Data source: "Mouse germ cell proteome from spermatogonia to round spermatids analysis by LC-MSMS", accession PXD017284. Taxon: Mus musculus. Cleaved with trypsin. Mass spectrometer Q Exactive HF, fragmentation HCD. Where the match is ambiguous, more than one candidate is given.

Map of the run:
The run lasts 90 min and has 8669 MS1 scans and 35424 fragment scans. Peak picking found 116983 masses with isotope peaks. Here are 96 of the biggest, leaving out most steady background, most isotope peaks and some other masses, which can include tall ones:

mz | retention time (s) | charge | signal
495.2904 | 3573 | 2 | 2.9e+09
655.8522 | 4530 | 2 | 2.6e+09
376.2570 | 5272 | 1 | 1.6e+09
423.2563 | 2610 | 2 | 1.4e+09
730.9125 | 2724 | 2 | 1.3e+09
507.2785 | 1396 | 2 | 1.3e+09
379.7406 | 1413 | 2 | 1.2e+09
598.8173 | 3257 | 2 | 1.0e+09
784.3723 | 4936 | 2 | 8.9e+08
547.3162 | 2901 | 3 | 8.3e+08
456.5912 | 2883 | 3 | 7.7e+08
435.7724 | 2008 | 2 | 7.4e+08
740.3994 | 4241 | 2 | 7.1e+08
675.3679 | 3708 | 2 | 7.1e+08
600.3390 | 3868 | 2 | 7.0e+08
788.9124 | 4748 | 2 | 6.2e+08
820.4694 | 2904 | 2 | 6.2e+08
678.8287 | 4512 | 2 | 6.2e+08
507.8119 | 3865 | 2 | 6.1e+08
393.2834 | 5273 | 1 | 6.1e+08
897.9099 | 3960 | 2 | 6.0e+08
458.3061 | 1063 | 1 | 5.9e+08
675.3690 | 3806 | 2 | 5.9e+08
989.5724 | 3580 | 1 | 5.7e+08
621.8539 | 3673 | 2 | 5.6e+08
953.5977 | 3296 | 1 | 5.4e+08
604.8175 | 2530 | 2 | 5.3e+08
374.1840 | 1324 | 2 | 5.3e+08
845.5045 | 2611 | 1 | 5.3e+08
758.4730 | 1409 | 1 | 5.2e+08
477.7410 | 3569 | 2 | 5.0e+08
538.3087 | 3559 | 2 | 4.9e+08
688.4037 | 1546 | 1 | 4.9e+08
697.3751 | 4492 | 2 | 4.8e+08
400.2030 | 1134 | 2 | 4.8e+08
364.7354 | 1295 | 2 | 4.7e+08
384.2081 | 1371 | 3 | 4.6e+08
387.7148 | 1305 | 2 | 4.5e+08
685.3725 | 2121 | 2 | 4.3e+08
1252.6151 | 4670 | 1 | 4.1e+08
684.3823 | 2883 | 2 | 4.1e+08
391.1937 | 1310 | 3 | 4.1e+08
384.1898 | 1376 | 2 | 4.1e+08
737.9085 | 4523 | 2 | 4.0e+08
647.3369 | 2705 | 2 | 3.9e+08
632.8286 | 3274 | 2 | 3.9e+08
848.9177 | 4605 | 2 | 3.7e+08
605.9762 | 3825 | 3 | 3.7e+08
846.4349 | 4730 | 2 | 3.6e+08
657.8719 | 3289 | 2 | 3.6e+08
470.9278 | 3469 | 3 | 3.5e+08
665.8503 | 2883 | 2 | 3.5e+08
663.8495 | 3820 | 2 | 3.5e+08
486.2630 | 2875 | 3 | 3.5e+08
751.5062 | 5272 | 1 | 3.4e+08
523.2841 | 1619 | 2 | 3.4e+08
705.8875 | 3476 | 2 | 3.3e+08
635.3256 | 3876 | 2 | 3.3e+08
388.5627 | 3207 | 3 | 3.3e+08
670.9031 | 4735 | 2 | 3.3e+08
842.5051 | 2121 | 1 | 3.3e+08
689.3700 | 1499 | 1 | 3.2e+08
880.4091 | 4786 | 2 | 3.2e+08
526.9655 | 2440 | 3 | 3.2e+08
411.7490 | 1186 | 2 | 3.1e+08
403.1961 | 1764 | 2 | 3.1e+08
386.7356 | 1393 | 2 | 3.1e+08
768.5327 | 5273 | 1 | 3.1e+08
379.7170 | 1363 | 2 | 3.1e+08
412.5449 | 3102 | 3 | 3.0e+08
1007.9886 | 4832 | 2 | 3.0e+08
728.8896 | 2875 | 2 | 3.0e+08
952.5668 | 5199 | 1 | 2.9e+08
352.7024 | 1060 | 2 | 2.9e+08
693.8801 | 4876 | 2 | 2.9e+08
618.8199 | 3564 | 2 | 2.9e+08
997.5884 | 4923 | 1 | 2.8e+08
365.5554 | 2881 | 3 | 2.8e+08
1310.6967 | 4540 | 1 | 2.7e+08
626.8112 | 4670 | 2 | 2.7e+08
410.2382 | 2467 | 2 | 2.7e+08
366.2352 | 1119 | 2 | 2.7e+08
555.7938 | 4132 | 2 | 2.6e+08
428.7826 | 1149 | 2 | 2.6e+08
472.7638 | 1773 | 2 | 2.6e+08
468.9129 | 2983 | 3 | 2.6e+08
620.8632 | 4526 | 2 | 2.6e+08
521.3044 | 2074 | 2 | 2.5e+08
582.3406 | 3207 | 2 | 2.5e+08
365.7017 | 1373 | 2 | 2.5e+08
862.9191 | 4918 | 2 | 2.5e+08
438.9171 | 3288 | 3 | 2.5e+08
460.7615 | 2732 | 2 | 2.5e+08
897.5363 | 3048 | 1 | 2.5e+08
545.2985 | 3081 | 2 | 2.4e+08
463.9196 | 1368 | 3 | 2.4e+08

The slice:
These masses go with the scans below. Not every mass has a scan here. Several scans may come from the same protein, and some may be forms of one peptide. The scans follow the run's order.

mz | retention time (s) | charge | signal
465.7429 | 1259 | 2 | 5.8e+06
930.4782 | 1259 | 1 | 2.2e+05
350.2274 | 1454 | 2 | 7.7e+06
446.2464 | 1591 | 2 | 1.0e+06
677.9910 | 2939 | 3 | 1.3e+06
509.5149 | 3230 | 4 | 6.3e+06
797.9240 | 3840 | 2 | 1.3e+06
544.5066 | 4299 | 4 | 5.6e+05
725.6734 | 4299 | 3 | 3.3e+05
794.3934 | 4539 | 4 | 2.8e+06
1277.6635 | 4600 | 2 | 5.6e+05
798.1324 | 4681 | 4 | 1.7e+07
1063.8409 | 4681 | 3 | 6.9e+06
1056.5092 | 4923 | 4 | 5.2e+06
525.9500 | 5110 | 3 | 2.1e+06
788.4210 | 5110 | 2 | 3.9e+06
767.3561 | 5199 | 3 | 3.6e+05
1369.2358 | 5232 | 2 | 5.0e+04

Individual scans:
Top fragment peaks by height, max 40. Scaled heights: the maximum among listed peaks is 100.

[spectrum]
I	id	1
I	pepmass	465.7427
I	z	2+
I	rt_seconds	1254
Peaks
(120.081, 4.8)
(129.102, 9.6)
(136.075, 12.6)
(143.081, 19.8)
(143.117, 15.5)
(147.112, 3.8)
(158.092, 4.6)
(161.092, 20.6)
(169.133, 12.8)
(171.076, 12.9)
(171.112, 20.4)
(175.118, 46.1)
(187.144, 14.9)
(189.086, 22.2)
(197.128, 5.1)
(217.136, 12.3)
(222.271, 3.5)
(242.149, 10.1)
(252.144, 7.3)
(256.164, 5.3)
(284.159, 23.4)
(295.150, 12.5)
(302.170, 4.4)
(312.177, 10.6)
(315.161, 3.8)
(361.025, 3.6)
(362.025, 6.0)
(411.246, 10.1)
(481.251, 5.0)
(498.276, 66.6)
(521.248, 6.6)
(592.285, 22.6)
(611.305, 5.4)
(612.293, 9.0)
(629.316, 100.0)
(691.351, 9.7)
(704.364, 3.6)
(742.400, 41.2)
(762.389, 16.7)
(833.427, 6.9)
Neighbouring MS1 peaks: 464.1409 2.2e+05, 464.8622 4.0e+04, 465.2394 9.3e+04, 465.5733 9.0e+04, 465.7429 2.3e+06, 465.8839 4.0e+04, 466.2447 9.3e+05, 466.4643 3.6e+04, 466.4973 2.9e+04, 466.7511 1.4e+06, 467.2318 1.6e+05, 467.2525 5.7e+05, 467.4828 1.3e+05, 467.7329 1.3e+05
Peptide candidates:
* STIMSVHR - 99%
Source protein: ATP synthase peripheral stalk subunit OSCP, mitochondrial (Atp5po, Q9DB20)
Interpreted peaks:
175.118 → y1
312.177 → y2
411.246 → y3
498.276 → y4
629.316 → y5
315.161 → y5 2+
742.400 → y6
189.086 → b2
302.170 → b3
158.092 → y1-NH3
295.150 → y2-NH3
481.251 → y4-NH3
611.305 → y5-H2O
612.293 → y5-NH3
171.076 → b2-H2O
284.159 → b3-H2O
161.092 → a2

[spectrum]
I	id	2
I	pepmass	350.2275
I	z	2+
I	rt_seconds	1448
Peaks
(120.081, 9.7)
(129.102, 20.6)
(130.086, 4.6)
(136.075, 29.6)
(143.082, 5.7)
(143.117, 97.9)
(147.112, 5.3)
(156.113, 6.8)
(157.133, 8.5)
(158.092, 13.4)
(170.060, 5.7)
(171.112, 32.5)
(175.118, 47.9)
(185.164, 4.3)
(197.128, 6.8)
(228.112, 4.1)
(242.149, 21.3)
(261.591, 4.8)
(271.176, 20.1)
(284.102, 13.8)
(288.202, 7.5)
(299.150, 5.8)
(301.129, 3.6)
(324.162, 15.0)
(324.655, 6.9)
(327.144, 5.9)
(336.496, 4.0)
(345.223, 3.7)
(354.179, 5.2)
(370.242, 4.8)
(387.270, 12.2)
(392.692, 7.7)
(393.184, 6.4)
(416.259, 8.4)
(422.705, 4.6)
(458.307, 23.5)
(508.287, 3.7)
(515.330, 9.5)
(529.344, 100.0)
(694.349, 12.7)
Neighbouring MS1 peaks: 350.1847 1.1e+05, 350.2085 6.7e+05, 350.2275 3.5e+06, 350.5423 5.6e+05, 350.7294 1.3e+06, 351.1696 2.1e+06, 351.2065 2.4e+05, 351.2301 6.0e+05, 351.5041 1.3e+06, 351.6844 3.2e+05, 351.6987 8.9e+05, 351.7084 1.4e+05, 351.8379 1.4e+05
Peptide candidates:
* VAALGLR - 50%
* AAVAVLR - 20%
* something unlisted - 30%
Source protein: Rab11 family-interacting protein 4 (Rab11fip4, Q8BQP8), if the peptide is right
Interpreted peaks for the first candidate:
175.118 → y1
288.202 → y2
345.223 → y3
458.307 → y4
529.344 → y5
171.112 → b2
242.149 → b3
158.092 → y1-NH3
271.176 → y2-NH3
143.117 → a2
143.082 → int. AA

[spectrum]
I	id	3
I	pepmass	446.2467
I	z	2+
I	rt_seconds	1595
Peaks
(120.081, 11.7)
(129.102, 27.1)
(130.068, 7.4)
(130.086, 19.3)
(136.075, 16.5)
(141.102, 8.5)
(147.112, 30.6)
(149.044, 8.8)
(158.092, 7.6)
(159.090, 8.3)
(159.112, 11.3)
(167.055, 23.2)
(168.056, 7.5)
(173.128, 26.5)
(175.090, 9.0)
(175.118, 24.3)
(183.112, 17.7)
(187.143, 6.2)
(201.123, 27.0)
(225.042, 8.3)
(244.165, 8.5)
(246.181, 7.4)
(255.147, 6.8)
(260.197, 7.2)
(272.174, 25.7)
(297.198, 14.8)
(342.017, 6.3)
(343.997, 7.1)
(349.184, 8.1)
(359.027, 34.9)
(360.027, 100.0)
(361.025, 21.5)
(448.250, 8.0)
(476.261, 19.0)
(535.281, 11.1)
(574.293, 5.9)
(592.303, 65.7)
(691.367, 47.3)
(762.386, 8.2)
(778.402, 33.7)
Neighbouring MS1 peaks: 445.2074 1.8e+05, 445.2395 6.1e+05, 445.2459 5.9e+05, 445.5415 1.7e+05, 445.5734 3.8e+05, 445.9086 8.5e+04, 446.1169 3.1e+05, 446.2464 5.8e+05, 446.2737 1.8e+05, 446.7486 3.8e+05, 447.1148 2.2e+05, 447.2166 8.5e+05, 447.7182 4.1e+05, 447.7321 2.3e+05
Peptide candidates:
* LSVGSVSSR - 99%
Source protein: Transcription initiation factor TFIID subunit 9 (Taf9, Q8VI33)
Interpreted peaks:
175.118 → y1
349.184 → y3
448.250 → y4
535.281 → y5
592.303 → y6
691.367 → y7
778.402 → y8
201.123 → b2
158.092 → y1-NH3
574.293 → y6-H2O
183.112 → b2-H2O
173.128 → a2

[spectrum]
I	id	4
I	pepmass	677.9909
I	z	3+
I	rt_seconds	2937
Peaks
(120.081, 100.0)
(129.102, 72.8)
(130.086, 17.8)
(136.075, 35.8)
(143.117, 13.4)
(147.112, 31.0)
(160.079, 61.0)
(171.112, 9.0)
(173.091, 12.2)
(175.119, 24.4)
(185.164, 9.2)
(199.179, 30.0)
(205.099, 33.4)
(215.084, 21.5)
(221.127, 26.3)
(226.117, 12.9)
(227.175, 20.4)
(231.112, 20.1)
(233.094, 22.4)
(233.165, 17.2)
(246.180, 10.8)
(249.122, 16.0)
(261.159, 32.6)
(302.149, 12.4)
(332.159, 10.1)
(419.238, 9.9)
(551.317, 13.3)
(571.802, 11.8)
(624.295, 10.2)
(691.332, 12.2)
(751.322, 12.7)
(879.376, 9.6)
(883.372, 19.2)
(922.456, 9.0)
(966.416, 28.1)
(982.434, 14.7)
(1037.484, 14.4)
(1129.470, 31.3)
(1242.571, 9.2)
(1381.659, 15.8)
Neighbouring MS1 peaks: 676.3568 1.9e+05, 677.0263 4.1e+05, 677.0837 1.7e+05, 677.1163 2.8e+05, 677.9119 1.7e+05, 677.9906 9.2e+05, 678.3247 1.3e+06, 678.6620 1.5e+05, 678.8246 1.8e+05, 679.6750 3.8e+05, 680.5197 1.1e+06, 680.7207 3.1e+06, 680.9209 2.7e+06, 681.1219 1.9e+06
Peptide candidates:
* MTFTAVSEKDNQEGTFVK - 90%
Source protein: Bleomycin hydrolase (Blmh, Q8R016)
Interpreted peaks:
147.112 → y1
246.180 → y2
551.317 → y5
922.456 → y8
1037.484 → y9
1381.659 → y12
691.332 → y12 2+
233.094 → b2
129.102 → y1-H2O
130.086 → y1-NH3
215.084 → b2-H2O
205.099 → a2
120.081 → imm(F)

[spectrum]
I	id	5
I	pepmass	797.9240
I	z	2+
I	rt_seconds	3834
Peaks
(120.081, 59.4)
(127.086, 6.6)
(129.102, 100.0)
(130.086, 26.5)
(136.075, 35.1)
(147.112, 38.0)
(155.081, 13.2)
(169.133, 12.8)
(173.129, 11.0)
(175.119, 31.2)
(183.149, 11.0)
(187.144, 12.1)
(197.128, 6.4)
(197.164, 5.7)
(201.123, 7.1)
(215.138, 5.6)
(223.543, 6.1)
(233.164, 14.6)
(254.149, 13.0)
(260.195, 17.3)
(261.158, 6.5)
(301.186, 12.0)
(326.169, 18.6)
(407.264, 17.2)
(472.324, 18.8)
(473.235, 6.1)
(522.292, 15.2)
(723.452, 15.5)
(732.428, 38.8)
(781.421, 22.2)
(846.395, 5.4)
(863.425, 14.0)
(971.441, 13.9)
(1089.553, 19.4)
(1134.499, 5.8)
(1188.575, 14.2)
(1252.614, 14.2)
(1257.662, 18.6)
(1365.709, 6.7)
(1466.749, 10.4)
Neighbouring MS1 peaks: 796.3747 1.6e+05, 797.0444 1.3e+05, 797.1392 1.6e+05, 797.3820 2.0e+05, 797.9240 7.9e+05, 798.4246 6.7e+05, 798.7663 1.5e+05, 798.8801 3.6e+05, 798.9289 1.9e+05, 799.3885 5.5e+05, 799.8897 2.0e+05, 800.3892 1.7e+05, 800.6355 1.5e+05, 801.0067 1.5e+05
Peptide candidates:
* KTLYN[Deamidated]NQPIDFLK - 60%
* KTLYNN[Deamidated]QPIDFLK - 30%
* KTLYNNQ[Deamidated]PIDFLK - 5%
Source protein: Bleomycin hydrolase (Blmh, Q8R016)
Interpreted peaks for the first candidate:
147.112 → y1
260.195 → y2
407.264 → y3
522.292 → y4
732.428 → y6
1089.553 → y9
1252.614 → y10
1365.709 → y11
1466.749 → y12
863.425 → b7
1188.575 → b10
129.102 → y1-H2O
130.086 → y1-NH3
846.395 → b7-NH3
187.144 → int. TL-CO
197.128 → int. TL-H2O
215.138 → int. TL
233.164 → int. FL-CO
261.158 → int. FL
326.169 → int. PID
473.235 → int. PIDF
120.081 → imm(F)
136.075 → imm(Y)

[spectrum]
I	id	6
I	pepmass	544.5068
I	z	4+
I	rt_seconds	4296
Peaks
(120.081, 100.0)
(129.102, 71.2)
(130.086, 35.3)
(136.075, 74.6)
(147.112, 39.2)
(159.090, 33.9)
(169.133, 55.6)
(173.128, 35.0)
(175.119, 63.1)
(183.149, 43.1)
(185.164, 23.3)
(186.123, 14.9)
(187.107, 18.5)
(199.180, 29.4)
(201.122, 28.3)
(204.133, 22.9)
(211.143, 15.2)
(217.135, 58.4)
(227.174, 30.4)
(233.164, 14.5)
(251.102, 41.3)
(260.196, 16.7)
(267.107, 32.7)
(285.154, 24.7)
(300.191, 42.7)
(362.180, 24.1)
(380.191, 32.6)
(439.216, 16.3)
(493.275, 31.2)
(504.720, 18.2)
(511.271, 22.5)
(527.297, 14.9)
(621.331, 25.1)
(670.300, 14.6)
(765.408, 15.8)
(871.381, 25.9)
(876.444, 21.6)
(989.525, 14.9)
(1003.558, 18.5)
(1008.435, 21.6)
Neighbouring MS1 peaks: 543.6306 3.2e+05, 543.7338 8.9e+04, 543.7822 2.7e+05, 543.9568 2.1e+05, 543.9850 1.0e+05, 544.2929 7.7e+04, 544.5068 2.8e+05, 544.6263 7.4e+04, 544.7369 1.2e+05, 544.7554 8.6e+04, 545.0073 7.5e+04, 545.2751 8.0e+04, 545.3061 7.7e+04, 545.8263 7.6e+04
Peptide candidates:
* IMDYSLLMSIHNMDHAQR - 90%
Source protein: Phosphatidylinositol 4-phosphate 5-kinase type-1 alpha (Pip5k1a, P70182)
Interpreted peaks:
175.119 → y1
511.271 → y4
871.381 → y7
1008.435 → y8
504.720 → y8 2+
670.300 → y11 2+
217.135 → a2
136.075 → imm(Y)
Apparently also in the isolation window: HELLQPFNVLYEK (3+), giving y1 147.112, b2 267.107, b3 380.191, y3 439.216, b4 493.275, b5 621.331, y6 765.408

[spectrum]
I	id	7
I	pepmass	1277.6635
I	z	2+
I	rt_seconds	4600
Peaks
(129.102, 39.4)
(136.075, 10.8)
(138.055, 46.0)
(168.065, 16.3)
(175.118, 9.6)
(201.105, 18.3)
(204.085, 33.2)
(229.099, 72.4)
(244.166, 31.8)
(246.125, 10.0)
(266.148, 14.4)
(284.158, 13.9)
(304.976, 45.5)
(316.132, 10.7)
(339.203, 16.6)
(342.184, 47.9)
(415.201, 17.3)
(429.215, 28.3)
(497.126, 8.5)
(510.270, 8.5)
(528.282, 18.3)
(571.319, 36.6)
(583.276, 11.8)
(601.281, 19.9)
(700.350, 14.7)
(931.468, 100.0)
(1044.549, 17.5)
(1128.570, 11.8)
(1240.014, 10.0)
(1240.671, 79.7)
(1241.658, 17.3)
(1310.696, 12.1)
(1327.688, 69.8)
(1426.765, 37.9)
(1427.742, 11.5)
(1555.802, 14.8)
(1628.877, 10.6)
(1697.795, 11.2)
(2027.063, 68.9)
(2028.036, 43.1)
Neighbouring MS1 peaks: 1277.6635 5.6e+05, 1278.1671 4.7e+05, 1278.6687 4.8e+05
Peptide candidates:
* VSPMLPSSSLEVSPVLPSSSLESPK - 90%
Source protein: Myosin IXb (Myo9b, A0A8V5KX73)
Interpreted peaks:
244.166 → y2
931.468 → y9
1044.549 → y10
1240.671 → y12
1327.688 → y13
1426.765 → y14
1555.802 → y15
2027.063 → y20
284.158 → b3
415.201 → b4
528.282 → b5
1128.570 → b11
129.102 → y1-H2O
1310.696 → y13-NH3
266.148 → b3-H2O
510.270 → b5-H2O
201.105 → int. PM-CO
229.099 → int. PM
316.132 → int. SPM
342.184 → int. PML
429.215 → int. SPML
601.281 → int. PSSSLE

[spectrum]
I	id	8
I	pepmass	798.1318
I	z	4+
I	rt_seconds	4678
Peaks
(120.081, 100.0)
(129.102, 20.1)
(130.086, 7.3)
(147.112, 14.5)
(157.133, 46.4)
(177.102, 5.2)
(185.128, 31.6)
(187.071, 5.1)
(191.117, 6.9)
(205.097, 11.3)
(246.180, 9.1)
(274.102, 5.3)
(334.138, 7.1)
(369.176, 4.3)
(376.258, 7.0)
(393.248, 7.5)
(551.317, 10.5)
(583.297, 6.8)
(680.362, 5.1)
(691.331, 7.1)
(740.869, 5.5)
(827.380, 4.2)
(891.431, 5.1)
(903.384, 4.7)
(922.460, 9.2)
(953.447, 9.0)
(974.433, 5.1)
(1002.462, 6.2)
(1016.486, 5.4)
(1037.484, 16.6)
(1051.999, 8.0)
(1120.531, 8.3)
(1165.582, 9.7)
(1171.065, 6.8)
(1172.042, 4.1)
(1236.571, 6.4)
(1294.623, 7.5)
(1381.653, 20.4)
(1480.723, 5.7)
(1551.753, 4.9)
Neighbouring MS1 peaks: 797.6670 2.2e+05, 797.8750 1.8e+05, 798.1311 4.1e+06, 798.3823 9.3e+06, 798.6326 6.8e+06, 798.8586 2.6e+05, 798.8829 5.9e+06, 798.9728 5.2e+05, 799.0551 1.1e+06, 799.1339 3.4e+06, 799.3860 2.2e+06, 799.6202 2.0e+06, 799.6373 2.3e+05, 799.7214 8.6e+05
Compared with scan 4, this peptide measures about 1157.55 Da heavier. Recurring here: that scan's y1, y2, y5, y8, y9, y12 and y12 2+.
Peptide candidates:
* LAFGESLMTHAMTFTAVSEKDNQEGTFVK - 99%
Source protein: Bleomycin hydrolase (Blmh, Q8R016)
Interpreted peaks:
147.112 → y1
246.180 → y2
393.248 → y3
551.317 → y5
680.362 → y6
922.460 → y8
1037.484 → y9
1165.582 → y10
583.297 → y10 2+
1294.623 → y11
1381.653 → y12
691.331 → y12 2+
1480.723 → y13
740.869 → y13 2+
1551.753 → y14
1016.486 → y18 2+
1051.999 → y19 2+
1120.531 → y20 2+
1171.065 → y21 2+
1236.571 → y22 2+
891.431 → y24 3+
953.447 → y26 3+
1002.462 → y27 3+
185.128 → b2
129.102 → y1-H2O
130.086 → y1-NH3
157.133 → a2
177.102 → int. FG-CO
187.071 → int. GE
205.097 → int. FG
274.102 → int. GES
334.138 → int. FGE
120.081 → imm(F)

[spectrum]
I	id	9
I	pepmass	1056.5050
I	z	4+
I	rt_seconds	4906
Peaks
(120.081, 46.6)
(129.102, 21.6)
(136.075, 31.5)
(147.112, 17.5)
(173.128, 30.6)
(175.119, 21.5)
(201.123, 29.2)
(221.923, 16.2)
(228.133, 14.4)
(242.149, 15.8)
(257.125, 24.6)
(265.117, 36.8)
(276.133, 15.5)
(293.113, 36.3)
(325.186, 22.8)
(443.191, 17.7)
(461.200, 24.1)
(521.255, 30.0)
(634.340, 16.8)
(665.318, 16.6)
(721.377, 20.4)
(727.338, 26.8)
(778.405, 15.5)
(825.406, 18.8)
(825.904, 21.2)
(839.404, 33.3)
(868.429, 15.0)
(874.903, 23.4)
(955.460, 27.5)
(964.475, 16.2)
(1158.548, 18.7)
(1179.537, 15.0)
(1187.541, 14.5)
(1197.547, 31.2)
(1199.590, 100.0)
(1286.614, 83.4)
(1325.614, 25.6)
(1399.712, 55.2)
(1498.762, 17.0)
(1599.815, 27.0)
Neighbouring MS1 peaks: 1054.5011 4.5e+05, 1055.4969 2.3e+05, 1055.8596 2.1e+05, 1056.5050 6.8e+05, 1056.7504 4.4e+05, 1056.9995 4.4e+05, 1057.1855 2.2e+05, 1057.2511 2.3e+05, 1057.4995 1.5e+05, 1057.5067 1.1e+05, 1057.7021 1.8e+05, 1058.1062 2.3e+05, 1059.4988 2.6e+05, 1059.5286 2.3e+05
Peptide candidates:
* EYVSIASGGFMALQQHLADINVEGPESGYGHWIASTSGSR isolated at M+1 - 55%
* something unlisted - 45%
Source protein: TBC1 domain family member 23 (Tbc1d23, Q8K0F1), if the peptide is right
Interpreted peaks:
175.119 → y1
665.318 → y7
778.405 → y8
964.475 → y9
874.903 → y17 2+
293.113 → b2
461.200 → b4-H2O
265.117 → a2
120.081 → imm(F)
136.075 → imm(Y)

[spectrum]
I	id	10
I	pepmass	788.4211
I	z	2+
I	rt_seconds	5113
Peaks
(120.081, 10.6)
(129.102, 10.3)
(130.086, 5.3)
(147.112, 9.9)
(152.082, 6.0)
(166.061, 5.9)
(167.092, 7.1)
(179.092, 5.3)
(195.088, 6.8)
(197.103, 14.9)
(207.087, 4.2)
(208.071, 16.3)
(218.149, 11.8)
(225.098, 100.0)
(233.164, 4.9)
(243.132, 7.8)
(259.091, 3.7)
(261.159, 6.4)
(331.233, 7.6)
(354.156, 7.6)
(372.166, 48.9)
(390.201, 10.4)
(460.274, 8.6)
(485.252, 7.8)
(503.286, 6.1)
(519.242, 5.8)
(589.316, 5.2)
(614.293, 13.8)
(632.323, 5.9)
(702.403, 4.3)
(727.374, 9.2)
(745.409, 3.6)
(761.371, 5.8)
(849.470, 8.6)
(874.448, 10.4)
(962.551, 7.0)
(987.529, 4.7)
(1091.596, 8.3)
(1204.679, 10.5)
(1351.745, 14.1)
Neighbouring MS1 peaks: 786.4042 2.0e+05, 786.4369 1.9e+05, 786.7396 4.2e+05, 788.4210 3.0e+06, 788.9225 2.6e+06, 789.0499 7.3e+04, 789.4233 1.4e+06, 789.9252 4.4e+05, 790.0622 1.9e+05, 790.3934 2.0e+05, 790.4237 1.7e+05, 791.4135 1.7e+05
Peptide candidates:
* SHFLEIFLEELAK - 99%
Source protein: Ribosomal RNA processing protein 1 homolog A (Rrp1, P56183)
Interpreted peaks:
147.112 → y1
218.149 → y2
331.233 → y3
460.274 → y4
589.316 → y5
702.403 → y6
849.470 → y7
962.551 → y8
1091.596 → y9
1204.679 → y10
1351.745 → y11
225.098 → b2
372.166 → b3
485.252 → b4
614.293 → b5
727.374 → b6
874.448 → b7
987.529 → b8
129.102 → y1-H2O
130.086 → y1-NH3
207.087 → b2-H2O
354.156 → b3-H2O
197.103 → a2
233.164 → int. FL-CO
243.132 → int. LE
259.091 → int. EE
261.159 → int. FL
390.201 → int. FLE
503.286 → int. FLEI
519.242 → int. FLEE
120.081 → imm(F)

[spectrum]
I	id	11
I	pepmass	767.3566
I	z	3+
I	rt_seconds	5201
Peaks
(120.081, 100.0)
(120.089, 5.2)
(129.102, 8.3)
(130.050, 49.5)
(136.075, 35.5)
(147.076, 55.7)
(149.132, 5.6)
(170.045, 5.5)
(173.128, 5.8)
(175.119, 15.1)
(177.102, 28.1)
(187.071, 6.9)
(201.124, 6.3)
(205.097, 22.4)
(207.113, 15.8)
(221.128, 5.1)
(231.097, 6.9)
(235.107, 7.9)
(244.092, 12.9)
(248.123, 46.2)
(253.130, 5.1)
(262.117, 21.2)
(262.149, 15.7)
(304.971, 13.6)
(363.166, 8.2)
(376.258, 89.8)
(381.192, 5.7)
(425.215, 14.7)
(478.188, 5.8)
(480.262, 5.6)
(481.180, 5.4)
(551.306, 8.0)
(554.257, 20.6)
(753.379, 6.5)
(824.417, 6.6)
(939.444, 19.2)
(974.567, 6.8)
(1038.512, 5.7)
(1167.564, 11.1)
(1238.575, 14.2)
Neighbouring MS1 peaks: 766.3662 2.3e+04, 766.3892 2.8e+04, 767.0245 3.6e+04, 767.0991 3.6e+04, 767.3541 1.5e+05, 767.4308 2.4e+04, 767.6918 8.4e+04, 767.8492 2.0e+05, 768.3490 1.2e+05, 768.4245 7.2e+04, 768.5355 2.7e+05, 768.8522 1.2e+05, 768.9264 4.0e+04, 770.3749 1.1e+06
Peptide candidates: unassigned

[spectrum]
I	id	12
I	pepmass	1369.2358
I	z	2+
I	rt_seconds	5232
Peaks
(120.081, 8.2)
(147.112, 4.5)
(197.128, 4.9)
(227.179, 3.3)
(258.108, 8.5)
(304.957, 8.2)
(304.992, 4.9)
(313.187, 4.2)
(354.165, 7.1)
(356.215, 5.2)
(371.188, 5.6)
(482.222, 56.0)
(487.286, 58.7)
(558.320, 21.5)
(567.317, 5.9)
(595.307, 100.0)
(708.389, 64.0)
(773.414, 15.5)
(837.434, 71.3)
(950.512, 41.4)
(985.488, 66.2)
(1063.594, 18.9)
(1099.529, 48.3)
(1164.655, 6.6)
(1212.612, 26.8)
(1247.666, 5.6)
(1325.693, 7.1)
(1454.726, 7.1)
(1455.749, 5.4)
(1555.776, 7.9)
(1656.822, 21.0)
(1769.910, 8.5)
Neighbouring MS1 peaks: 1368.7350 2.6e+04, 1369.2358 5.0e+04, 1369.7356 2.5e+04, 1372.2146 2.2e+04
Peptide candidates:
* QIEQLLELLTTEILNPDSQAPSGVK isolated at M+1 - 98%
Source protein: Ribosomal RNA processing protein 1 homolog A (Rrp1, P56183)
Interpreted peaks:
147.112 → y1
487.286 → y5
558.320 → y6
773.414 → y8
985.488 → y10
1099.529 → y11
1212.612 → y12
1325.693 → y13
1454.726 → y14
1555.776 → y15
1656.822 → y16
1769.910 → y17
371.188 → b3
354.165 → b3-NH3
482.222 → b4-NH3
595.307 → b5-NH3
708.389 → b6-NH3
837.434 → b7-NH3
950.512 → b8-NH3
1063.594 → b9-NH3
1164.655 → b10-NH3
258.108 → int. EQ
356.215 → int. LLE

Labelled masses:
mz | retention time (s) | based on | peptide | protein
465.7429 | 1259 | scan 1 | STIMSVHR | Atp5po
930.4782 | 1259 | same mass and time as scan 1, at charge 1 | STIMSVHR | Atp5po
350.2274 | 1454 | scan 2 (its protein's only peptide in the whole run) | VAALGLR (uncertain) | Rab11fip4, if the peptide is right (rests on one peptide)
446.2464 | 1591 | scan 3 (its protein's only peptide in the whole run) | LSVGSVSSR | Taf9 (rests on one peptide)
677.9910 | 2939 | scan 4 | MTFTAVSEKDNQEGTFVK | Blmh
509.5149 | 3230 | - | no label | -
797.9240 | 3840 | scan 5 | KTLYN[Deamidated]NQPIDFLK (site uncertain) | Blmh
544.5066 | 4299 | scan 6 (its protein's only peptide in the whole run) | IMDYSLLMSIHNMDHAQR | Pip5k1a (rests on one peptide)
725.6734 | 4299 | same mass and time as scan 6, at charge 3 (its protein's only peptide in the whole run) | IMDYSLLMSIHNMDHAQR | Pip5k1a (rests on one peptide)
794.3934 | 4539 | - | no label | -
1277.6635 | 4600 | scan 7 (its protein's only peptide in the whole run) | VSPMLPSSSLEVSPVLPSSSLESPK | Myo9b (rests on one peptide)
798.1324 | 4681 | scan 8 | LAFGESLMTHAMTFTAVSEKDNQEGTFVK | Blmh
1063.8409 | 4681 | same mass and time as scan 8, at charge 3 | LAFGESLMTHAMTFTAVSEKDNQEGTFVK | Blmh
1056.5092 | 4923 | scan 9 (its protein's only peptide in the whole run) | EYVSIASGGFMALQQHLADINVEGPESGYGHWIASTSGSR isolated at M+1 (uncertain) | Tbc1d23, if the peptide is right (rests on one peptide)
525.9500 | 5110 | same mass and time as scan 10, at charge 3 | SHFLEIFLEELAK | Rrp1
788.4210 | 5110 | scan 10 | SHFLEIFLEELAK | Rrp1
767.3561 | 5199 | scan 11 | no label | -
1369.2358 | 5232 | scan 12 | QIEQLLELLTTEILNPDSQAPSGVK isolated at M+1 | Rrp1

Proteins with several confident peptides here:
- Scans 4, 5 and 8: 3 peptides of Bleomycin hydrolase (Blmh, Q8R016). These scans cover residues 297-309 and 363-391 of its 455 residues.
- Scans 10 and 12: 2 peptides of Ribosomal RNA processing protein 1 homolog A (Rrp1, P56183). These scans cover residues 142-179 of its 494 residues.